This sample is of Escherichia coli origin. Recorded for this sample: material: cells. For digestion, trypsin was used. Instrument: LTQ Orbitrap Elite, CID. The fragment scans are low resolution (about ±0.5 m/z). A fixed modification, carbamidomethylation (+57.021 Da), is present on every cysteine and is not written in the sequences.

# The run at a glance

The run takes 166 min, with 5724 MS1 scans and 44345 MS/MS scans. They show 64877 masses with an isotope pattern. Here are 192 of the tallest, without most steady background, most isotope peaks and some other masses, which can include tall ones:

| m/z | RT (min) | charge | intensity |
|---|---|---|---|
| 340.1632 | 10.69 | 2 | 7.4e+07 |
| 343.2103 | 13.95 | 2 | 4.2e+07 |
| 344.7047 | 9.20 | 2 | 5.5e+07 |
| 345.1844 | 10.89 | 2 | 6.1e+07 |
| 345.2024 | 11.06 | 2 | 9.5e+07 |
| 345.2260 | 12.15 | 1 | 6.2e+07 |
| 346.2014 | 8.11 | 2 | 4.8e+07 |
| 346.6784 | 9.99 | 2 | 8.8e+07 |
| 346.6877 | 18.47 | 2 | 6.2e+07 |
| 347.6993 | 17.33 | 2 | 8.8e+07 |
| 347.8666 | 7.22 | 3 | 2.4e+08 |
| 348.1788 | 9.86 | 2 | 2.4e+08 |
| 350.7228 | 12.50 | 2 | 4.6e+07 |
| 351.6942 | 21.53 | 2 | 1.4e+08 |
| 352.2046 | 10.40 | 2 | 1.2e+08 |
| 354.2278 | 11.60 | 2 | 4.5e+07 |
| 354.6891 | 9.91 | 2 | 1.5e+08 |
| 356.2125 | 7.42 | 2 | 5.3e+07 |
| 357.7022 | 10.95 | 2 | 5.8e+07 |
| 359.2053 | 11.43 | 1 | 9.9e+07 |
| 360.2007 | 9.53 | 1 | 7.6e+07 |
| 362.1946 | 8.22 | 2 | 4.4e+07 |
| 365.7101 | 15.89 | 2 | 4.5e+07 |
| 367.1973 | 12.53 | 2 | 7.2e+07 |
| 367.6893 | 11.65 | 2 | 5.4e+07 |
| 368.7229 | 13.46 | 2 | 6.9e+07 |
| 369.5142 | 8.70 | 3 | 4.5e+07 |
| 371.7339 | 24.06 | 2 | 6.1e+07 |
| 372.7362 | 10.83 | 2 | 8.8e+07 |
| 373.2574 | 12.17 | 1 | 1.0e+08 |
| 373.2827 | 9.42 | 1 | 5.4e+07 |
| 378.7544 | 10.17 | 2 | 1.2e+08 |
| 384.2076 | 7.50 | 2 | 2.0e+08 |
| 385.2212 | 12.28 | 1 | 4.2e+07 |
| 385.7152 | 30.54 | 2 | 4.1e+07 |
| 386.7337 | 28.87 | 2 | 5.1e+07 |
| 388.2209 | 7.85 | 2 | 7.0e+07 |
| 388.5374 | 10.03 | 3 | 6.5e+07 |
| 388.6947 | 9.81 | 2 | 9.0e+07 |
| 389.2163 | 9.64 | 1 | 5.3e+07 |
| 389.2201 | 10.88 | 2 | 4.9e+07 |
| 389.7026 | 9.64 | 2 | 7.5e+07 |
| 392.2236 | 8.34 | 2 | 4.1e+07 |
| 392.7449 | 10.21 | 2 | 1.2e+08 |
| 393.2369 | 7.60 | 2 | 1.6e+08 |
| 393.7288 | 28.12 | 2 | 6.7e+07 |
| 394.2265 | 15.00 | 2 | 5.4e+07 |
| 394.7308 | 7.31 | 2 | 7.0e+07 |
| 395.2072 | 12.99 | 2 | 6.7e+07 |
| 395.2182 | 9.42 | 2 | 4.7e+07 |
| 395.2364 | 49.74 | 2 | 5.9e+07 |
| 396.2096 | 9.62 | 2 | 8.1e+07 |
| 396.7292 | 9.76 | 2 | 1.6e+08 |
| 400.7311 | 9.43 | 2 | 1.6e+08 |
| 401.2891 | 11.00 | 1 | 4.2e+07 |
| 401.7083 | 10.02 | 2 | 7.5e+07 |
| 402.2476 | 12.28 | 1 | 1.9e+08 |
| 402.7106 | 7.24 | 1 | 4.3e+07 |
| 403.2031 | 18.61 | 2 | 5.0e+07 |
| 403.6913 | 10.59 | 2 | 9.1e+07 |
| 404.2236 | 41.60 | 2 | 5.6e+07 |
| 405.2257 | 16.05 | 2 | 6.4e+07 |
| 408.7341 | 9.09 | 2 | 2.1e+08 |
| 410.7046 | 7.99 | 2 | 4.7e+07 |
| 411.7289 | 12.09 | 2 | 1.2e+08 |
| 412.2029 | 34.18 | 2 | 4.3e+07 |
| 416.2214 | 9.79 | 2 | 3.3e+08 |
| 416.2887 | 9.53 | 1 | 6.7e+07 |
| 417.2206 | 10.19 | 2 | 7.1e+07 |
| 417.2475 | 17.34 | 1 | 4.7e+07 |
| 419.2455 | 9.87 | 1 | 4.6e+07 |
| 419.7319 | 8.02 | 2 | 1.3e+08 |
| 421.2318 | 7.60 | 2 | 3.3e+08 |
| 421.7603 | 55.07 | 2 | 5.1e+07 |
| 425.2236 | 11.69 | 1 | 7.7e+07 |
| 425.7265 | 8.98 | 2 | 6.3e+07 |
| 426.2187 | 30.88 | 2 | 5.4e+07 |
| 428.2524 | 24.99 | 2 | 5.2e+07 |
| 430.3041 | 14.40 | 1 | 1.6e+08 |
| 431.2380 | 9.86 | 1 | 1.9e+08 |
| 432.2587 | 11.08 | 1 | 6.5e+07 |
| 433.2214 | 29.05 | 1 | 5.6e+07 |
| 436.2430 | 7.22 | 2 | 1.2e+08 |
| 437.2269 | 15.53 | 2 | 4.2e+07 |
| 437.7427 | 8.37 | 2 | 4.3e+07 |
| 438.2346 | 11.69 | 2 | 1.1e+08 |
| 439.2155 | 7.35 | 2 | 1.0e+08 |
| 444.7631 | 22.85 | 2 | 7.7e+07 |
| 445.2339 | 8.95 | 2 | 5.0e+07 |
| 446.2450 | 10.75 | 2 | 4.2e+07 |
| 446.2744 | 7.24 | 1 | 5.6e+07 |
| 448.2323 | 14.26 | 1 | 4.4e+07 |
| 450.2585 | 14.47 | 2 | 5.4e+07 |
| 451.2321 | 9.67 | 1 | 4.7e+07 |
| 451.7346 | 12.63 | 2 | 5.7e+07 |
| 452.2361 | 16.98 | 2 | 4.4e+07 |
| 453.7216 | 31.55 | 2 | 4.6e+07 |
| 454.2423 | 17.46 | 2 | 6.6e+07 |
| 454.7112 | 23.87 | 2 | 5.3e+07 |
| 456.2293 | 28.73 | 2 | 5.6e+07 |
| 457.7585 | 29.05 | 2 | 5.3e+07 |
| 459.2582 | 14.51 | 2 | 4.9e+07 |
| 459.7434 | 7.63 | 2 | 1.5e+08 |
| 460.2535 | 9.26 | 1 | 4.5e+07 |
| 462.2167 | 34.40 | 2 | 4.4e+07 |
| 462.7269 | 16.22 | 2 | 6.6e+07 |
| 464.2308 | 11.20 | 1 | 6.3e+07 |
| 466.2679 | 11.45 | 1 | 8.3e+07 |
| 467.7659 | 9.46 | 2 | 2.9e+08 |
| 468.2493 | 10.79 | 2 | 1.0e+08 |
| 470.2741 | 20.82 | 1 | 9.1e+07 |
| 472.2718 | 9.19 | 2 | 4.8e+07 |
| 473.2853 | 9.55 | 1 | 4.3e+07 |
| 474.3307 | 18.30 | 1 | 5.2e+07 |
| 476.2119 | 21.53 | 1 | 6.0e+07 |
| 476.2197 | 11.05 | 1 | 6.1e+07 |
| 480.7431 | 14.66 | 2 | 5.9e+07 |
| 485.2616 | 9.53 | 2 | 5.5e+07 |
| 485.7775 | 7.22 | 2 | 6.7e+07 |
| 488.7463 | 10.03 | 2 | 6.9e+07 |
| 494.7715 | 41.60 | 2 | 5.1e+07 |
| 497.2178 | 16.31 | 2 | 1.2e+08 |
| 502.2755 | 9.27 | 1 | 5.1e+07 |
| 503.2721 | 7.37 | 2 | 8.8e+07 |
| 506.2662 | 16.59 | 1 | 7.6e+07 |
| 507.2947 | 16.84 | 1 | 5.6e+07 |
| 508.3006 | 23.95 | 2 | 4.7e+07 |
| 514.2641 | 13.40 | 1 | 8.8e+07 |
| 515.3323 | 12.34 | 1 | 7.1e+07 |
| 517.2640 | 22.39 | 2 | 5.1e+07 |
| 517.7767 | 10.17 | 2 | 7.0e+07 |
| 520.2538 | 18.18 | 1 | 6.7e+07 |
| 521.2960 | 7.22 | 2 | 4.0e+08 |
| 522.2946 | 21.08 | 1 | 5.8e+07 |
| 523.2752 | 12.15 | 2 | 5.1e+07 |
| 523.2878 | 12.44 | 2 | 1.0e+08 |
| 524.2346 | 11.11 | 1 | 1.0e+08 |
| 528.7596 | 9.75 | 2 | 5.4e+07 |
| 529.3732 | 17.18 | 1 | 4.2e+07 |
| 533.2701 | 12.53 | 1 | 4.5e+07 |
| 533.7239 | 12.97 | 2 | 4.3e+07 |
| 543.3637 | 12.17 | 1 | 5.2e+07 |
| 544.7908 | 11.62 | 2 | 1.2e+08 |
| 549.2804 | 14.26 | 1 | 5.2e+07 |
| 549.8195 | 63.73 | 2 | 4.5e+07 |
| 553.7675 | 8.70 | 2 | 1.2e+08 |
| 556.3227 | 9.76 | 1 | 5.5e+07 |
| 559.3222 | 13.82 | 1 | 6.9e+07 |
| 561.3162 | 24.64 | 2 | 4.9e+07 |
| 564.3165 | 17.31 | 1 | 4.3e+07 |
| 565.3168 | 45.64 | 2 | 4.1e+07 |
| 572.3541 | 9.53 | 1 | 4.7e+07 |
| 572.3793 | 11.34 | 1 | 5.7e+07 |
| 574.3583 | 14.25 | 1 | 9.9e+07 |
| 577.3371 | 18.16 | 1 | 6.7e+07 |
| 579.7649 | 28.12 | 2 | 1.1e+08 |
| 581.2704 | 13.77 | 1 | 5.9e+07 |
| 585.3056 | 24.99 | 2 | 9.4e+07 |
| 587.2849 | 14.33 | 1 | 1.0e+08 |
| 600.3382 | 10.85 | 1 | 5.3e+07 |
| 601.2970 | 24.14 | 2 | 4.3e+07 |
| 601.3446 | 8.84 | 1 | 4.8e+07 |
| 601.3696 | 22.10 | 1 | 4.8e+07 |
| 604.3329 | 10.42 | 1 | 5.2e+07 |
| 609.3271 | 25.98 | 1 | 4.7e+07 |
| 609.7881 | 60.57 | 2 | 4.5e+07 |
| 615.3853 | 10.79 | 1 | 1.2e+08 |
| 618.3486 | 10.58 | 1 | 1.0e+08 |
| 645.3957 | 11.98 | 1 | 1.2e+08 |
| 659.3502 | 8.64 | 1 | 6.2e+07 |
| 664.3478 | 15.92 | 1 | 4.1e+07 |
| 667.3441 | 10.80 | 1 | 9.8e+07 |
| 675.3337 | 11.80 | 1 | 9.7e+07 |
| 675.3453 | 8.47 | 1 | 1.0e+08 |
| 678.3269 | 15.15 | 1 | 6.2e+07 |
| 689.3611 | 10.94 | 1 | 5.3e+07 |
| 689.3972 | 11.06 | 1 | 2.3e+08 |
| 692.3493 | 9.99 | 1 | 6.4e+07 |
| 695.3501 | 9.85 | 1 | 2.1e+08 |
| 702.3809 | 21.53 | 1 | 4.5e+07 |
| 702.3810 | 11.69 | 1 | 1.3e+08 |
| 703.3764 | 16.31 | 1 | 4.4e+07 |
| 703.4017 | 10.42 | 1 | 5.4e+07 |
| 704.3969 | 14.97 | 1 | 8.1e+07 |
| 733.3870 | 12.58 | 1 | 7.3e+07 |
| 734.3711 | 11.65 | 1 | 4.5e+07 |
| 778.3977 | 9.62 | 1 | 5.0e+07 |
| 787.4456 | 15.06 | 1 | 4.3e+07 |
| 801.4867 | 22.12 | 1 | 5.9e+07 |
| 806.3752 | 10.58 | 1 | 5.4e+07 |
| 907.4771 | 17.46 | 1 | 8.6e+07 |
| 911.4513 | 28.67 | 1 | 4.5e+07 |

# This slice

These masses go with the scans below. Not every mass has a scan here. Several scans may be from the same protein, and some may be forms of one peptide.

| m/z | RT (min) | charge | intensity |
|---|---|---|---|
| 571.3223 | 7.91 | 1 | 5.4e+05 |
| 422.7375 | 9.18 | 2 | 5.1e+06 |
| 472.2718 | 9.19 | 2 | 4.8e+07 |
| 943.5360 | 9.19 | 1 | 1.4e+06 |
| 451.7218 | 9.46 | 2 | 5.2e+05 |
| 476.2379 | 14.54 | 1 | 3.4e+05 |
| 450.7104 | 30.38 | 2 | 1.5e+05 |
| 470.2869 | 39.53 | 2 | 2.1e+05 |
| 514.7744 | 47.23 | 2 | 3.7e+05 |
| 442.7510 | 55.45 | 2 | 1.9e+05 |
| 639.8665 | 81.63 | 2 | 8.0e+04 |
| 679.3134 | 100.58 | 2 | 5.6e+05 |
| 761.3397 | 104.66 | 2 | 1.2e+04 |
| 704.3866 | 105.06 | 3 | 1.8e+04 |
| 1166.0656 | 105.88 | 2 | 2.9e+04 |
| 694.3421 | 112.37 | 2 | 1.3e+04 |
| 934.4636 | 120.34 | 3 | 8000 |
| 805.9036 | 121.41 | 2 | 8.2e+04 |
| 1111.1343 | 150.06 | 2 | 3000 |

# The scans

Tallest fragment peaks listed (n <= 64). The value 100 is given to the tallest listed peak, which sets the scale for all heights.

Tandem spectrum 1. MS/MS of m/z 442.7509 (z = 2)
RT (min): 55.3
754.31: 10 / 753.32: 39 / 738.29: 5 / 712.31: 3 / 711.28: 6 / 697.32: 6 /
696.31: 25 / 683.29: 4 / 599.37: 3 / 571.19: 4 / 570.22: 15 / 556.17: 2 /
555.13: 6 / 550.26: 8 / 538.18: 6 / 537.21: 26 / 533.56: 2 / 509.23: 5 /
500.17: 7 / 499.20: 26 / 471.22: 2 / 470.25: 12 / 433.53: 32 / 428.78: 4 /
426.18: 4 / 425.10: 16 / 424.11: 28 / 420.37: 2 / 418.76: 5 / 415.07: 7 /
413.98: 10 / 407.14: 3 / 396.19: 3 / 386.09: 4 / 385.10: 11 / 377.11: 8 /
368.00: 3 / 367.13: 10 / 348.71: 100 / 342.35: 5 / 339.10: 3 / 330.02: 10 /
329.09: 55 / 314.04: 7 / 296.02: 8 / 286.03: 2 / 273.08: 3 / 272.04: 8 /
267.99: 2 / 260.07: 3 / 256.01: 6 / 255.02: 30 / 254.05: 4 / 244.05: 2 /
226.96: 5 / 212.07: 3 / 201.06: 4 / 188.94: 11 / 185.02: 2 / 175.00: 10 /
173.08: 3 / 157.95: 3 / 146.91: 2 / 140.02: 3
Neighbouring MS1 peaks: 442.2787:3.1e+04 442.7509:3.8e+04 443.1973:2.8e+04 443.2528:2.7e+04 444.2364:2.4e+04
Ranked matches: {"MGPEPIIK": 0.99}
Peak identities: y1 = 146.91 | b2 = 188.94 | y2 = 260.07 | b3-H2O = 267.99 | b3 = 286.03 | y6^2+ = 348.71 | y7^2+ = 377.11 | p-H2O^2+ = 433.53 | y4 = 470.25 | y4 M+1 = 471.22 | y5 = 599.37 | y6 = 696.31 | y6 M+1 = 697.32 | b7 = 738.29 | y7 = 753.32 | y7 M+1 = 754.31

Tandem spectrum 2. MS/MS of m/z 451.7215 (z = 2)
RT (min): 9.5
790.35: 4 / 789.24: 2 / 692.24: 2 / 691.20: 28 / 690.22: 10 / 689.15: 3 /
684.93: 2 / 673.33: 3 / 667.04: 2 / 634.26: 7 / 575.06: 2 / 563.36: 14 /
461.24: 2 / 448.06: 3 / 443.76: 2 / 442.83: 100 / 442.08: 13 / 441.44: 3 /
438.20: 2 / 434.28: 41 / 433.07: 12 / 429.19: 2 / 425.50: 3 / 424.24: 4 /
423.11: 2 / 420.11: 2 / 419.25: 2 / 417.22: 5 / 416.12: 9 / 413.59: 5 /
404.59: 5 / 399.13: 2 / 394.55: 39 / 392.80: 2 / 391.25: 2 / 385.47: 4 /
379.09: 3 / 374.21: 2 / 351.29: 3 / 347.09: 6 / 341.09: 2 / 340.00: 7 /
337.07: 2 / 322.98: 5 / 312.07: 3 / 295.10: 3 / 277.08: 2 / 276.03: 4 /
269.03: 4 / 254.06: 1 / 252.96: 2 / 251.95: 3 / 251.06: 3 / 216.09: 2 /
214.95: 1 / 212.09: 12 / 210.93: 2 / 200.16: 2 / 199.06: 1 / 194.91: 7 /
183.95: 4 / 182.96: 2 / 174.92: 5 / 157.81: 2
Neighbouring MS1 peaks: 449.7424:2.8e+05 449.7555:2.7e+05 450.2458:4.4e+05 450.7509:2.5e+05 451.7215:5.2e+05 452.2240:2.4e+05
Ranked matches: {"NPGADTATR": 0.99}
Peak identities: a2 = 183.95 | b2-NH3 = 194.91 | b2 = 212.09 | b3-H2O = 251.06 | b3 = 269.03 | y2 = 276.03 | a4 = 312.07 | b4-NH3 = 322.98 | b4 = 340.00 | y3 = 347.09 | y8^2+ = 394.55 | p-H2O^2+ = 442.83 | y4 = 448.06 | y5 = 563.36 | y6 = 634.26 | y7-H2O = 673.33 | y7 = 691.20 | y7 M+1 = 692.24

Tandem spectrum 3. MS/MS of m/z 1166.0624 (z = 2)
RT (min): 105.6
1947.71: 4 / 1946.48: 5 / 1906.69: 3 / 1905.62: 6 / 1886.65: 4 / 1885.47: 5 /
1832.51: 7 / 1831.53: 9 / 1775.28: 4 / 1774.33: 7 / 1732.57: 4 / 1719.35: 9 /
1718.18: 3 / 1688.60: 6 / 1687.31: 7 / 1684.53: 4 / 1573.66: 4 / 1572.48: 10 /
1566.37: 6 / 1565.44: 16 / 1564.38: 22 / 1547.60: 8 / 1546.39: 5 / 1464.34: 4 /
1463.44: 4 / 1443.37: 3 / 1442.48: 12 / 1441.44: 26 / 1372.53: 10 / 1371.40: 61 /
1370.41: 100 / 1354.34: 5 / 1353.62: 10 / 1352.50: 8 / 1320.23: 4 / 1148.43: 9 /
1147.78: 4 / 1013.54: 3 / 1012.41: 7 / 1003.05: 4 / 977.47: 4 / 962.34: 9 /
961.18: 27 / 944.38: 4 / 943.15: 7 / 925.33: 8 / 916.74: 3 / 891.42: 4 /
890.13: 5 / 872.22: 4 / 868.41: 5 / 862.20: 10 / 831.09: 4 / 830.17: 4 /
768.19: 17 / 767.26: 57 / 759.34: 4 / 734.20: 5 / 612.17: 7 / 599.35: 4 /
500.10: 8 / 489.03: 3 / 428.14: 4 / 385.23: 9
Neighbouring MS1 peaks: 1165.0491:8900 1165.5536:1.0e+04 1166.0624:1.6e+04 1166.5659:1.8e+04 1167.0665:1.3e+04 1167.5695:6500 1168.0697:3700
Ranked matches: {"VQVVMSDMAPNM(+15.99)SGTPAVDIPR": 0.99}
Peak identities: y3 = 385.23 | y4 = 500.10 | y5 = 599.35 | b7 = 759.34 | y7 = 767.26 | y7 M+1 = 768.19 | a8 = 862.20 | y8 = 868.41 | b8-H2O = 872.22 | b8 = 890.13 | y9 = 925.33 | b9-H2O = 943.15 | b9 = 961.18 | b9 M+1 = 962.34 | y10 = 1012.41 | y10 M+1 = 1013.54 | y13-H2O = 1352.50 | y13 = 1370.41 | y13 M+1 = 1371.40 | y14 = 1441.44 | y14 M+1 = 1442.48 | b14 = 1463.44 | b14 M+1 = 1464.34 | b15-H2O = 1546.39 | b15-NH3 = 1547.60 | b15 = 1564.38 | b15 M+1 = 1565.44 | y15 = 1572.48 | y15 M+1 = 1573.66 | b17 = 1732.57 | b18 = 1831.53 | b18 M+1 = 1832.51 | y18 = 1905.62 | y18 M+1 = 1906.69 | b19 = 1946.48

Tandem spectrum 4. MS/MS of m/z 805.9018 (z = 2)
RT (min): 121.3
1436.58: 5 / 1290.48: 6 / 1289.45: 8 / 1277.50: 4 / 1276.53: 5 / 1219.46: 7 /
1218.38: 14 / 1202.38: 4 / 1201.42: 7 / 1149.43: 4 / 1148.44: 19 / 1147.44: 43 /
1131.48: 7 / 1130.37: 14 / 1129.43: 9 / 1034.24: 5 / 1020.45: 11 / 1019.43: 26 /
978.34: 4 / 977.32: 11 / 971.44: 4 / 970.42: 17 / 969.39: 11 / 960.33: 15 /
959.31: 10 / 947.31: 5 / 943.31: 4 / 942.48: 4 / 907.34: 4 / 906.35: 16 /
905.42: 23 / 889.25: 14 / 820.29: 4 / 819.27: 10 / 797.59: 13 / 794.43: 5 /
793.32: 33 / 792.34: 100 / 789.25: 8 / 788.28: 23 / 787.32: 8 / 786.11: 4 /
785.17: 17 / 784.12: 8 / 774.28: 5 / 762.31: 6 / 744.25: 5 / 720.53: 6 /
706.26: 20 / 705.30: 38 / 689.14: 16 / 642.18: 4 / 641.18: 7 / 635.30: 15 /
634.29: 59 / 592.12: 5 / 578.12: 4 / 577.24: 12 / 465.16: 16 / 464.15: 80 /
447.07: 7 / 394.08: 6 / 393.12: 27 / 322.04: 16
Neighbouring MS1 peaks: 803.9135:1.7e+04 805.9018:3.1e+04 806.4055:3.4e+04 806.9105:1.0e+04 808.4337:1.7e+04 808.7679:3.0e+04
Ranked matches: {"GNYEQNLSAGIAAFR": 0.99}
Peak identities: y2 = 322.04 | y3 = 393.12 | y3 M+1 = 394.08 | b4-NH3 = 447.07 | y4 = 464.15 | y4 M+1 = 465.16 | y5 = 577.24 | y5 M+1 = 578.12 | b5 = 592.12 | y6 = 634.29 | y6 M+1 = 635.30 | b6-NH3 = 689.14 | y7 = 705.30 | y8-H2O = 774.28 | y8 = 792.34 | y8 M+1 = 793.32 | p-NH3^2+ = 797.59 | b7 = 819.27 | b7 M+1 = 820.29 | b8-NH3 = 889.25 | y9 = 905.42 | b8 = 906.35 | b8 M+1 = 907.34 | b9-H2O = 959.31 | b9-NH3 = 960.33 | b9 = 977.32 | b9 M+1 = 978.34 | y10 = 1019.43 | y10 M+1 = 1020.45 | b10 = 1034.24 | b11-H2O = 1129.43 | b11-NH3 = 1130.37 | b11-NH3 M+1 = 1131.48 | y11 or b11 = 1147.44 | b12-NH3 = 1201.42 | b12-NH3 M+1 = 1202.38 | b12 = 1218.38 | b12 M+1 = 1219.46 | y12 = 1276.53 | y12 M+1 = 1277.50 | b13 = 1289.45 | b13 M+1 = 1290.48 | b14 = 1436.58

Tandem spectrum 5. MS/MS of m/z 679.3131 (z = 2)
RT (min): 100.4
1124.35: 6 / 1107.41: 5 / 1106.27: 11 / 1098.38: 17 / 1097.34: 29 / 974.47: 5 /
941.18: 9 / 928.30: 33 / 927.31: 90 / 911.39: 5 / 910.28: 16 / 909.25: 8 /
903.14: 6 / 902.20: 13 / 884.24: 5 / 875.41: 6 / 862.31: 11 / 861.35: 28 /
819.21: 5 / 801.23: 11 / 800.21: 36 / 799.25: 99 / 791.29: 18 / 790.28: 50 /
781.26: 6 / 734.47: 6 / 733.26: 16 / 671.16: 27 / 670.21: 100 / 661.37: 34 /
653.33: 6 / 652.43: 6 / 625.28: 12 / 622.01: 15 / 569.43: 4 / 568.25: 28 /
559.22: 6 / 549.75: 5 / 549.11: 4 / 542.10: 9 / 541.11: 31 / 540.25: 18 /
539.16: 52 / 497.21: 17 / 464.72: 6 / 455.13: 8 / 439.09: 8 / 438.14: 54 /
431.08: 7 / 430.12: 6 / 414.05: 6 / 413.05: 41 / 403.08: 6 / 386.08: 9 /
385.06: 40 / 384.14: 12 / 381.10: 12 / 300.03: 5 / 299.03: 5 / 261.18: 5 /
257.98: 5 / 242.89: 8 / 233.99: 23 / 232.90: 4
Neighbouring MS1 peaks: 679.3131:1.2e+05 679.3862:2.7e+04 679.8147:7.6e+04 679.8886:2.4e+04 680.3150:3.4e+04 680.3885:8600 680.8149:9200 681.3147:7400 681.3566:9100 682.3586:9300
Ranked matches: {"EMGLQEMTGFSK": 0.99}
Peak identities: a2 = 232.90 | y2 = 233.99 | b2-H2O = 242.89 | b3-H2O = 300.03 | y3 = 381.10 | a4 = 403.08 | b4-H2O = 413.05 | b4 = 431.08 | y4 = 438.14 | y4 M+1 = 439.09 | y8-H2O^2+ = 455.13 | y5 = 539.16 | y5 M+1 = 540.25 | b5-H2O = 541.11 | y10^2+ = 549.11 | b5 = 559.22 | y7-H2O = 781.26 | y7 = 799.25 | y7 M+1 = 800.21 | b7 = 819.21 | b8-H2O = 902.20 | b8-H2O M+1 = 903.14 | y8-H2O = 909.25 | y8-NH3 = 910.28 | y8-NH3 M+1 = 911.39 | y8 = 927.31 | y8 M+1 = 928.30 | y10 = 1097.34 | y10 M+1 = 1098.38 | b10-H2O = 1106.27 | b10 = 1124.35

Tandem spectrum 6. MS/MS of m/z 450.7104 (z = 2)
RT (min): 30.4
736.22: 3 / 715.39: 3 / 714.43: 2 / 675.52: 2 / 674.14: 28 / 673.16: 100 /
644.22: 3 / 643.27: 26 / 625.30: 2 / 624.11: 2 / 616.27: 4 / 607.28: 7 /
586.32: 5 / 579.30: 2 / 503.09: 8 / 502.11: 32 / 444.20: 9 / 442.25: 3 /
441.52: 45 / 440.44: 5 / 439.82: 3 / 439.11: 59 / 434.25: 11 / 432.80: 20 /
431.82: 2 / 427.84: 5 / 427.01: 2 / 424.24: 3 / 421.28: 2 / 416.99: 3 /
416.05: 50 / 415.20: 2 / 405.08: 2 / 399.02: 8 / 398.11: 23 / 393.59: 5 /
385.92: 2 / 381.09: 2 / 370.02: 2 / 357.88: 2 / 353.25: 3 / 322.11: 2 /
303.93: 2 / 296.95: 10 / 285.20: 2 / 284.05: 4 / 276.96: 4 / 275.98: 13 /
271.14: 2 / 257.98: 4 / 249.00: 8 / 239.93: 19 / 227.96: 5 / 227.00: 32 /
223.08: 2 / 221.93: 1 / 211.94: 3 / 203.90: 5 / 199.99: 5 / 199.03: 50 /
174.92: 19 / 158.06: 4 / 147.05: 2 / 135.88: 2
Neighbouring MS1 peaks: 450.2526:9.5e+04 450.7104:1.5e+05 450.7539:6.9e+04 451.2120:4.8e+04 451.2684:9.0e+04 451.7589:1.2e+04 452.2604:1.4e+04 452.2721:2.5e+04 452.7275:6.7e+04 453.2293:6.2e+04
Ranked matches: {"EQGFYEK": 0.99}
Peak identities: y1 = 147.05 | b2-H2O = 239.93 | y2 = 275.98 | b3-H2O = 296.95 | y3 = 439.11 | p-H2O^2+ = 441.52 | b4-H2O = 444.20 | y4 = 586.32 | b5-H2O = 607.28 | y5 = 643.27 | y5 M+1 = 644.22 | b6-H2O = 736.22

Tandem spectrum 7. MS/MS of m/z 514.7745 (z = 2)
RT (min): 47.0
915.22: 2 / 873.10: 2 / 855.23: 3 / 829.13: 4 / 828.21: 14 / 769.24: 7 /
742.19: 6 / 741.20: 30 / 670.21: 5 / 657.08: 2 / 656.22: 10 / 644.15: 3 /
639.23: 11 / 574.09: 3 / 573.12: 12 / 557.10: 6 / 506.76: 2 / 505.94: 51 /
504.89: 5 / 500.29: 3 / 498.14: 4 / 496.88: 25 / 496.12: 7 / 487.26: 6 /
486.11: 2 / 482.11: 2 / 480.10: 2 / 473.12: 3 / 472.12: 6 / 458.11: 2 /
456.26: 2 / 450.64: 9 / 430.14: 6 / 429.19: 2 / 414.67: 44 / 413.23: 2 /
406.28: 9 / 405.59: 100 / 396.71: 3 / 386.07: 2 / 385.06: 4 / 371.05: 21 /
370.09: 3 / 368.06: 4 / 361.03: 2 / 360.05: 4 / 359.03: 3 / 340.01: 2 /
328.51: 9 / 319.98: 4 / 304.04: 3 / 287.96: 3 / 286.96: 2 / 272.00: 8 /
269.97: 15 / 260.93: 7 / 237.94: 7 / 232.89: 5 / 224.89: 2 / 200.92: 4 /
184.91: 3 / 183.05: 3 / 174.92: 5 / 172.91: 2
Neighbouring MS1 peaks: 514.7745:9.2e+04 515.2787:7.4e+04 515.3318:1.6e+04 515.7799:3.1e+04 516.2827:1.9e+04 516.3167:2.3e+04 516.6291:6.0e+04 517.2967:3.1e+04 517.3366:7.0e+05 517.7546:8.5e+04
Ranked matches: {"(-17.03)-QQESTLAIR": 0.90}
Peak identities: y1 = 174.92 | y3 = 359.03 | y8-H2O^2+ or y8-NH3^2+ = 450.64 | y4 = 472.12 | p-H2O^2+ = 505.94 | b5 = 557.10 | y5 = 573.12 | y5 M+1 = 574.09 | b6 = 670.21 | b7 = 741.20 | b7 M+1 = 742.19

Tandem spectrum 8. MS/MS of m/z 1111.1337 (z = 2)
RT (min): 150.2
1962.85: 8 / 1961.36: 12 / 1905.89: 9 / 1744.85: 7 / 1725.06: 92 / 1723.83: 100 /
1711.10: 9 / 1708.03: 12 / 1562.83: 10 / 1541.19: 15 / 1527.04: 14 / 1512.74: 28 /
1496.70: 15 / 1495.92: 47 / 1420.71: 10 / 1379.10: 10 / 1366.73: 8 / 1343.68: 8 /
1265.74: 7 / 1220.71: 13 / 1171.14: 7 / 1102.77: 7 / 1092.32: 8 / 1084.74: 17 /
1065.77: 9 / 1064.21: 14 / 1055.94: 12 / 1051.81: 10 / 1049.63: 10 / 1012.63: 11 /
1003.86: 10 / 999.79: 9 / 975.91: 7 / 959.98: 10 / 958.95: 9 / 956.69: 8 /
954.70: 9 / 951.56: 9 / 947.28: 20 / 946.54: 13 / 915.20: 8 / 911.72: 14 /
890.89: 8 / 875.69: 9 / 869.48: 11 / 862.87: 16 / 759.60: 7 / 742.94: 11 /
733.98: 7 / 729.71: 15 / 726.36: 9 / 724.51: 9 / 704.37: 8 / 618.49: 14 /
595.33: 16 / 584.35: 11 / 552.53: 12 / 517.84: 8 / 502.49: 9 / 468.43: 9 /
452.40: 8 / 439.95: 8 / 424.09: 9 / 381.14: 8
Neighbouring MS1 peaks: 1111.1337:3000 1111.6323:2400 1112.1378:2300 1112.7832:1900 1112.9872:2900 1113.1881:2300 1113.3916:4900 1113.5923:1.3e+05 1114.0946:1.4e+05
Ranked matches: {"TVLALPMPEVDVLNGGLEILK": 0.99}
Peak identities: y4 = 502.49 | b6 = 595.33 | b7 = 726.36 | y7 = 729.71 | y16^2+ = 862.87 | y18^2+ = 954.70 | y9 = 956.69 | b10 or y20-H2O^2+ = 1051.81 | y10 = 1055.94 | b12 = 1265.74 | y14 = 1495.92 | y16 = 1723.83

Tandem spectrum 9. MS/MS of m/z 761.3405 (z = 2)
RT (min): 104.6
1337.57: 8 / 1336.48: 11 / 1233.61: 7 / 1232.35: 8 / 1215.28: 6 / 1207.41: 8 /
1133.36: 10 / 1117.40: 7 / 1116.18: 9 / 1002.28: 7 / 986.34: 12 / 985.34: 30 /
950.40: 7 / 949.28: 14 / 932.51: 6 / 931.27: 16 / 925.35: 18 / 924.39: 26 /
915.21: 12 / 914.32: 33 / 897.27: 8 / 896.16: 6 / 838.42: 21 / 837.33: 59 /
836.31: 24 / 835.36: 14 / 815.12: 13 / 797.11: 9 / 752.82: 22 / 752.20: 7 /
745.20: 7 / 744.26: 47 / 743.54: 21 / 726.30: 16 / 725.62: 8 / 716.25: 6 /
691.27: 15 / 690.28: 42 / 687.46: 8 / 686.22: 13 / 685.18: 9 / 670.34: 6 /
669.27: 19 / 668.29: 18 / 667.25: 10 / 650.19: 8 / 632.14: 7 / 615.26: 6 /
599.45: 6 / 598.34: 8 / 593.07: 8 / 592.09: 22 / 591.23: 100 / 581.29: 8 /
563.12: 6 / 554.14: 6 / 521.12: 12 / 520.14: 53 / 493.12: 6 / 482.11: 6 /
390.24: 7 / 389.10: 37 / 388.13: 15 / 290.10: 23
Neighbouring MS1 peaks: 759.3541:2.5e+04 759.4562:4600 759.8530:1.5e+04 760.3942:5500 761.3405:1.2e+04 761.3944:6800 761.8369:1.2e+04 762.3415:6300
Ranked matches: {"ANEN(-17.03)GESFVAMVDR": 0.60, "AN(-17.03)ENGESFVAMVDR": 0.10}
Same sequence; the site is what is uncertain.
Peak identities for the leading candidate: y2 = 290.10 | y3 = 389.10 | y3 M+1 = 390.24 | y4 = 520.14 | y4 M+1 = 521.12 | y5 = 591.23 | y5 M+1 = 592.09 | b7-H2O = 667.25 | b7 = 685.18 | y6 = 690.28 | y6 M+1 = 691.27 | p-H2O^2+ = 752.20 | b8-NH3 = 815.12 | y7 = 837.33 | y7 M+1 = 838.42 | b9-NH3 = 914.32 | b9-NH3 M+1 = 915.21 | y8 = 924.39 | y8 M+1 = 925.35 | b9 = 931.27 | b10-NH3 = 985.34 | b10-NH3 M+1 = 986.34 | b10 = 1002.28 | b11 = 1133.36 | y11 = 1207.41 | b12-NH3 = 1215.28 | b12 = 1232.35 | y12 = 1336.48 | y12 M+1 = 1337.57

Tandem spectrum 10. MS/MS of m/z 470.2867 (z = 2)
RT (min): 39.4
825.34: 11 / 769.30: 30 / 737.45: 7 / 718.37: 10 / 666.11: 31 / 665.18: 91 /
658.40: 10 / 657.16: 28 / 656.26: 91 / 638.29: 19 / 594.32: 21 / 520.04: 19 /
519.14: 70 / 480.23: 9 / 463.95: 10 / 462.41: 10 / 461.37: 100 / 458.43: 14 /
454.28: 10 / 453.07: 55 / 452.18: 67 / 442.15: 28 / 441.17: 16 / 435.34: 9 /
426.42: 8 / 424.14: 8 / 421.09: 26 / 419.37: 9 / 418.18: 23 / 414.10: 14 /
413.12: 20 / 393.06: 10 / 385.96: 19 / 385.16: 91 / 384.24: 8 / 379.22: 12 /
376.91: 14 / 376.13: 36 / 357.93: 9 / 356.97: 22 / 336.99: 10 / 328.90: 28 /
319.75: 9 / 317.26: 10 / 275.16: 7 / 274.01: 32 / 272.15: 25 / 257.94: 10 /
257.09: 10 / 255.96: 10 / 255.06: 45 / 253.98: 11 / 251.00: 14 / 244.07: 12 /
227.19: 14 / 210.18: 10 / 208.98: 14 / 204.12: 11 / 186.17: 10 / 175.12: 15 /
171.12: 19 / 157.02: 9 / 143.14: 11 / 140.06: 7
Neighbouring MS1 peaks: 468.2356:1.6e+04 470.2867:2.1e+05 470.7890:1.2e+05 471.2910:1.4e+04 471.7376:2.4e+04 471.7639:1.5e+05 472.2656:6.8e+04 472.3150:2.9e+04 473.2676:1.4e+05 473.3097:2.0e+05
Ranked matches: no confident match

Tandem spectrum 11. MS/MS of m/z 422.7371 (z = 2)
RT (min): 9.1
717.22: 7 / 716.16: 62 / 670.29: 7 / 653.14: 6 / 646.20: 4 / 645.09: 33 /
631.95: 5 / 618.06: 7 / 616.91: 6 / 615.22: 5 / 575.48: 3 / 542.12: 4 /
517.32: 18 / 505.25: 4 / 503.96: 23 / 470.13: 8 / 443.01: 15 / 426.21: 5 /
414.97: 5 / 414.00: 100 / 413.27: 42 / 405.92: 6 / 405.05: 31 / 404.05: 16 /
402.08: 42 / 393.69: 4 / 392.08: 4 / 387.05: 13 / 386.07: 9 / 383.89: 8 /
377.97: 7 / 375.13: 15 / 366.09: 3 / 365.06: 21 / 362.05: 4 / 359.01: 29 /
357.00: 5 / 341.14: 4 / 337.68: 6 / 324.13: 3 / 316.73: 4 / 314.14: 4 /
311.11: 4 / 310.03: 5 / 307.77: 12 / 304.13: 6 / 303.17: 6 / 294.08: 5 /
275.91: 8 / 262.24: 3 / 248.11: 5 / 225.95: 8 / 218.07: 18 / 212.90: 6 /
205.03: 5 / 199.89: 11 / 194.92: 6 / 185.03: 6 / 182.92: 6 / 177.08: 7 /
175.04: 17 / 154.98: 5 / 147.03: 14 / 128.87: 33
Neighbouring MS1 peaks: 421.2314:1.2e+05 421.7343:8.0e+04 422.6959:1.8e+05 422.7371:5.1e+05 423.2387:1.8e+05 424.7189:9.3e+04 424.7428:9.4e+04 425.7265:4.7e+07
Ranked matches: {"KAQDVQR": 0.99}
Peak identities: y1 = 175.04 | b2-NH3 = 182.92 | b2 = 199.89 | y2 = 303.17 | b3-H2O = 310.03 | y6^2+ = 359.01 | y3 = 402.08 | p-H2O^2+ = 414.00 | b4 = 443.01 | y4 = 517.32 | b5 = 542.12 | y5 = 645.09 | y5 M+1 = 646.20 | b6-NH3 = 653.14 | b6 = 670.29 | y6 = 716.16 | y6 M+1 = 717.22

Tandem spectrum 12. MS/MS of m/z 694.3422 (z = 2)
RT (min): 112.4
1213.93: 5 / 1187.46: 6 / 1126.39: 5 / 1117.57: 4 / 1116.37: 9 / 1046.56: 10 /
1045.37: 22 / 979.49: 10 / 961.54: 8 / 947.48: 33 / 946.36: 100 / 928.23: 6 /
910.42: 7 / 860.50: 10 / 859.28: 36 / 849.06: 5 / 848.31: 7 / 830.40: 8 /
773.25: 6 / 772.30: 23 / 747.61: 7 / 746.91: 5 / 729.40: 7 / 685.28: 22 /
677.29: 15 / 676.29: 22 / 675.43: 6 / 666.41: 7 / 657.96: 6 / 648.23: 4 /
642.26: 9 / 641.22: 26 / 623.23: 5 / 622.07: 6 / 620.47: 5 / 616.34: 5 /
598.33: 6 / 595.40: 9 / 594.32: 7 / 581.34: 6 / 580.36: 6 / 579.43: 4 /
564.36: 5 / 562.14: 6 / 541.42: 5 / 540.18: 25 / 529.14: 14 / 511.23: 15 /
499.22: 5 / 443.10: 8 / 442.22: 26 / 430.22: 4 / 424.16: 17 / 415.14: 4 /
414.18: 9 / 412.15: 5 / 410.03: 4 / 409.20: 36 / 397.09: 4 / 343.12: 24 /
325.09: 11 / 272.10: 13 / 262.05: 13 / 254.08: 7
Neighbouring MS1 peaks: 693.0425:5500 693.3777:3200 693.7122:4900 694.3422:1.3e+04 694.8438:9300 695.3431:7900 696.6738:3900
Ranked matches: {"SLAAVSSMTMFSR": 0.99}
Peak identities: b3-H2O = 254.08 | y2 = 262.05 | b3 = 272.10 | b4-H2O = 325.09 | b4 = 343.12 | y3 = 409.20 | y3 M+1 = 410.03 | a5 = 414.18 | b5-H2O = 424.16 | y7^2+ = 430.22 | b5 = 442.22 | b5 M+1 = 443.10 | b6-H2O = 511.23 | b6 = 529.14 | y4 = 540.18 | y11^2+ = 594.32 | b7-H2O = 598.33 | b7 = 616.34 | y5 = 641.22 | y5 M+1 = 642.26 | p-H2O^2+ = 685.28 | b8-H2O = 729.40 | y6 = 772.30 | y6 M+1 = 773.25 | b9-H2O = 830.40 | b9 = 848.31 | y7 = 859.28 | y8 = 946.36 | y8 M+1 = 947.48 | b10 = 979.49 | y9 = 1045.37 | y9 M+1 = 1046.56 | y10 = 1116.37 | y10 M+1 = 1117.57 | b11 = 1126.39 | y11 = 1187.46

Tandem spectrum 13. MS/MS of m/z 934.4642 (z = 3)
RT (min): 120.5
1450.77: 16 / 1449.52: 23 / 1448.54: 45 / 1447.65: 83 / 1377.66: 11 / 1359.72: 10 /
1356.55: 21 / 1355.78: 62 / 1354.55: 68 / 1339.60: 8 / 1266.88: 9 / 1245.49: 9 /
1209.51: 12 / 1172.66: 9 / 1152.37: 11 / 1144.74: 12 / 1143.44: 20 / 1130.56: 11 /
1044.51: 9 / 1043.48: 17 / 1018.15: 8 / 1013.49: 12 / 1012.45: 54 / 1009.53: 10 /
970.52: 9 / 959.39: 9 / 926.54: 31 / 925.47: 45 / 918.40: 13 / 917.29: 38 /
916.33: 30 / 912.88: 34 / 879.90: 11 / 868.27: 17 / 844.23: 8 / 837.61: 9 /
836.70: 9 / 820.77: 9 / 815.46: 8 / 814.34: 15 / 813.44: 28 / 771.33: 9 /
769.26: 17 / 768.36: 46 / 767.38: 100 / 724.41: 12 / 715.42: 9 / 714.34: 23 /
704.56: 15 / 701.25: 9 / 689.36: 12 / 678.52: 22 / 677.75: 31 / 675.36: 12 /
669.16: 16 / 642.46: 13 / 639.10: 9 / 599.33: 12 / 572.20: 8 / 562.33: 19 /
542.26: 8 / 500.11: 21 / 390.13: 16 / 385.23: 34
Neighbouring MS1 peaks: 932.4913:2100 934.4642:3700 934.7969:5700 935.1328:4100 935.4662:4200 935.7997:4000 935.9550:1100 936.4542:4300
Relative to scan 3, this peptide measures about 470.26 Da heavier. The peaks in common include that scan's y3, y4, y5, y7, y9 and y10.
Ranked matches: {"VGDSKVQVVMSDMAPNMSGTPAVDIPR": 0.99}
Peak identities: y3 = 385.23 | y4 = 500.11 | y11^2+ = 572.20 | y5 = 599.33 | y13^2+ = 677.75 | b7 = 714.34 | b7 M+1 = 715.42 | b14^2+ = 724.41 | y7 = 767.38 | y7 M+1 = 768.36 | b8 = 813.44 | b8 M+1 = 814.34 | y17^2+ = 879.90 | y9 = 925.47 | y9 M+1 = 926.54 | y10 = 1012.45 | y10 M+1 = 1013.49 | b20^2+ = 1018.15 | b10 = 1043.48 | b11 = 1130.56 | y11 = 1143.44 | b24^2+ = 1209.51 | b12 = 1245.49 | y13 = 1354.55 | b14 = 1447.65 | b14 M+1 = 1448.54

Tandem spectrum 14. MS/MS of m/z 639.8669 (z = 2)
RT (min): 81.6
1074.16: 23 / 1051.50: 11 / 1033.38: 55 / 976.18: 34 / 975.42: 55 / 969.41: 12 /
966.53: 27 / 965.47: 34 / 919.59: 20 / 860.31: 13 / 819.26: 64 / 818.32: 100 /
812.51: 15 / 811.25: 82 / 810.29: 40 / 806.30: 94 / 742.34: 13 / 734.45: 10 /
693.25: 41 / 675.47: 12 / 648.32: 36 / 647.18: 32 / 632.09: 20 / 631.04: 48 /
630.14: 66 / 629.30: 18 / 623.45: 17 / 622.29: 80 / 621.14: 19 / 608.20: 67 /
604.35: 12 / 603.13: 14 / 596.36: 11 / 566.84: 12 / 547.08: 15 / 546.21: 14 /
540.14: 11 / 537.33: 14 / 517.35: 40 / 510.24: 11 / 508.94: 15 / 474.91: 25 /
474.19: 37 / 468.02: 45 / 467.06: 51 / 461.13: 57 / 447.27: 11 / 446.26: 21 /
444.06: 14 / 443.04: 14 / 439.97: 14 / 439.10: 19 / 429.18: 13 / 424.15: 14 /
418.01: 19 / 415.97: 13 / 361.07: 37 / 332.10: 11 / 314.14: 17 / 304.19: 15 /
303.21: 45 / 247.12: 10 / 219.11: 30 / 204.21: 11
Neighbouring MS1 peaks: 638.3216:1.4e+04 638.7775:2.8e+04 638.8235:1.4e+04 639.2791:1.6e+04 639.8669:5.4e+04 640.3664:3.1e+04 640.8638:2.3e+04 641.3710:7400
Ranked matches: {"ANKFPAIIYGGK": 0.99}
Peak identities: y2 = 204.21 | b3 = 314.14 | y7^2+ = 361.07 | y4 = 424.15 | b4-H2O = 443.04 | b4 = 461.13 | y5 = 537.33 | b5-H2O = 540.14 | b6 = 629.30 | b7 = 742.34 | y8 = 818.32 | y8 M+1 = 819.26 | y9 = 965.47 | y9 M+1 = 966.53

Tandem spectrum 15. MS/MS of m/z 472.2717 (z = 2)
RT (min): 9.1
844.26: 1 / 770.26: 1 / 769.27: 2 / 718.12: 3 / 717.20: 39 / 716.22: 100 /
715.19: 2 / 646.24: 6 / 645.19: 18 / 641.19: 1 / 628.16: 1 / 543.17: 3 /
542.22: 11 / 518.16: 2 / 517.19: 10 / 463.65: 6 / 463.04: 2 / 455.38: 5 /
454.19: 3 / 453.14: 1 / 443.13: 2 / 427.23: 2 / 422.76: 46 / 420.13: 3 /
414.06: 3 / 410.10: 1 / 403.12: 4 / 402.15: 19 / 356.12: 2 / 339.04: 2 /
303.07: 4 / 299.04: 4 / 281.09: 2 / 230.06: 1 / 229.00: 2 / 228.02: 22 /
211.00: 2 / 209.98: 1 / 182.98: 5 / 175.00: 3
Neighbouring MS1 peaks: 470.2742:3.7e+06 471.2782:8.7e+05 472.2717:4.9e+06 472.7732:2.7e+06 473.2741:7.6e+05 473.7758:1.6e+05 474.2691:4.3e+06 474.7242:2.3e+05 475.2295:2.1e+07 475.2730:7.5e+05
Relative to scan 11, the neutral mass is about 99.07 Da heavier. The two peak together, so the shorter may have broken off the longer in the ion source. Recurring here: that scan's y1, y2, y3, y4, y5 and y6. Moved by the same mass: scan 11's b2 to 299.04 (b3 here), b4 to 542.22 (b5 here), b6 to 769.27 (b7 here).
Ranked matches: {"VKAQDVQR": 0.99}
Peak identities: y1 = 175.00 | b2-NH3 = 211.00 | b2 = 228.02 | b3-H2O = 281.09 | b3 = 299.04 | y2 = 303.07 | y3 = 402.15 | y3 M+1 = 403.12 | y7^2+ = 422.76 | b4 = 427.23 | y4 = 517.19 | y4 M+1 = 518.16 | b5 = 542.22 | b5 M+1 = 543.17 | y5 = 645.19 | y5 M+1 = 646.24 | y6 = 716.22 | y6 M+1 = 717.20 | b7 = 769.27 | b7 M+1 = 770.26

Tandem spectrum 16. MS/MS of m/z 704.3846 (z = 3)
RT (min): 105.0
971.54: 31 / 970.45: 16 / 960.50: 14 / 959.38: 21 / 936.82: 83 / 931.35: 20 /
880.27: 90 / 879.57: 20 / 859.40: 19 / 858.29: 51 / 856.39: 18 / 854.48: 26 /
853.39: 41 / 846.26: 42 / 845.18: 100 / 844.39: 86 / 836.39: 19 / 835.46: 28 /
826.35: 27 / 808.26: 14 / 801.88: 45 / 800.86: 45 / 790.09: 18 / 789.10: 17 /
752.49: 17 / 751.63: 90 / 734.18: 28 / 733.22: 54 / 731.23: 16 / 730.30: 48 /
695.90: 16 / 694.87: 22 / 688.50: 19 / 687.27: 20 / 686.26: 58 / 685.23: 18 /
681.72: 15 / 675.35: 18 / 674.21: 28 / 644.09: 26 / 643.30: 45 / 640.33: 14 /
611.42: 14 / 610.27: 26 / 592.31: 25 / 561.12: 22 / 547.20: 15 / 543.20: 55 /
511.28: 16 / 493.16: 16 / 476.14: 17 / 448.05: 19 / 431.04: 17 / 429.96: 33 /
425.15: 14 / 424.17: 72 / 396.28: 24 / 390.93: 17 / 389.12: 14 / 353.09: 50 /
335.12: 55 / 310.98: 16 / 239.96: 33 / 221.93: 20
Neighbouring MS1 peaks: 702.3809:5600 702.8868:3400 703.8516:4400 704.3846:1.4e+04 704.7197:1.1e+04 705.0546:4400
Ranked matches: {"(-17.03)-QKLASVTDAENIKNQVLEK": 0.99}
Peak identities: b2 = 239.96 | b3-H2O = 335.12 | b3 = 353.09 | y3 = 389.12 | b4 = 424.17 | b4 M+1 = 425.15 | b5-H2O = 493.16 | b5 = 511.28 | y9^2+ = 543.20 | b6 = 610.27 | y11^2+ = 643.30 | y6 = 730.30 | y6 M+1 = 731.23 | y13^2+ = 751.63 | y14^2+ = 800.86 | b8 = 826.35 | y15^2+ = 844.39 | y7 = 858.29 | y7 M+1 = 859.40 | y16^2+ = 880.27 | y17^2+ = 936.82 | y8 = 971.54

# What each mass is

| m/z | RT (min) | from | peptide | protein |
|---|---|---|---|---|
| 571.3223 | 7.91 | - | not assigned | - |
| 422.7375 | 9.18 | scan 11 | KAQDVQR | rplY |
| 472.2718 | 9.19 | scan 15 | VKAQDVQR | rplY |
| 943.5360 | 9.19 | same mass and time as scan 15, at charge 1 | VKAQDVQR | rplY |
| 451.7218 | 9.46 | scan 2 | NPGADTATR | ugpB |
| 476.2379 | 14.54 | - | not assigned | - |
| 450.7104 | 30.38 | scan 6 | EQGFYEK | ugpB |
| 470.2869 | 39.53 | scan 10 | not assigned | - |
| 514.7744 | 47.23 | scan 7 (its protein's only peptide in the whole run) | (-17.03)-QQESTLAIR | mzrA (rests on one peptide) |
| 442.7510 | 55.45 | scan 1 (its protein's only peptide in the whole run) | MGPEPIIK | frdC (rests on one peptide) |
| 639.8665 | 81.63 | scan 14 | ANKFPAIIYGGK | rplY |
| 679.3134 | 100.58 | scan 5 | EMGLQEMTGFSK | yibL |
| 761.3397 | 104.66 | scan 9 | ANEN(-17.03)GESFVAMVDR (uncertain) | cysS, if the peptide is right |
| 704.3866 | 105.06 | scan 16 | (-17.03)-QKLASVTDAENIKNQVLEK | yjjA |
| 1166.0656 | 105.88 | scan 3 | VQVVMSDMAPNM(+15.99)SGTPAVDIPR | rlmE |
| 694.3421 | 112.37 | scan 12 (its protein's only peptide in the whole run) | SLAAVSSMTMFSR | murJ (rests on one peptide) |
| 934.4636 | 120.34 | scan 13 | VGDSKVQVVMSDMAPNMSGTPAVDIPR | rlmE |
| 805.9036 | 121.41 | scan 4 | GNYEQNLSAGIAAFR | ugpB |
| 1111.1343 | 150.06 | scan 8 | TVLALPMPEVDVLNGGLEILK | bioH |

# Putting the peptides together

- Scans 2, 4 and 6: 3 peptides of sn-glycerol-3-phosphate-binding periplasmic protein UgpB (ugpB, P0AG81). These scans cover residues 63-77 and 359-374 of its 438 residues.
- Scans 3 and 13: 2 peptides of Ribosomal RNA large subunit methyltransferase E (rlmE, P0C0R8). These scans cover residues 113-139 of its 209 residues.
- Scans 11, 14 and 15: 3 peptides of Large ribosomal subunit protein bL25 (rplY, P68919). These scans cover residues 23-34 and 72-79 of its 94 residues.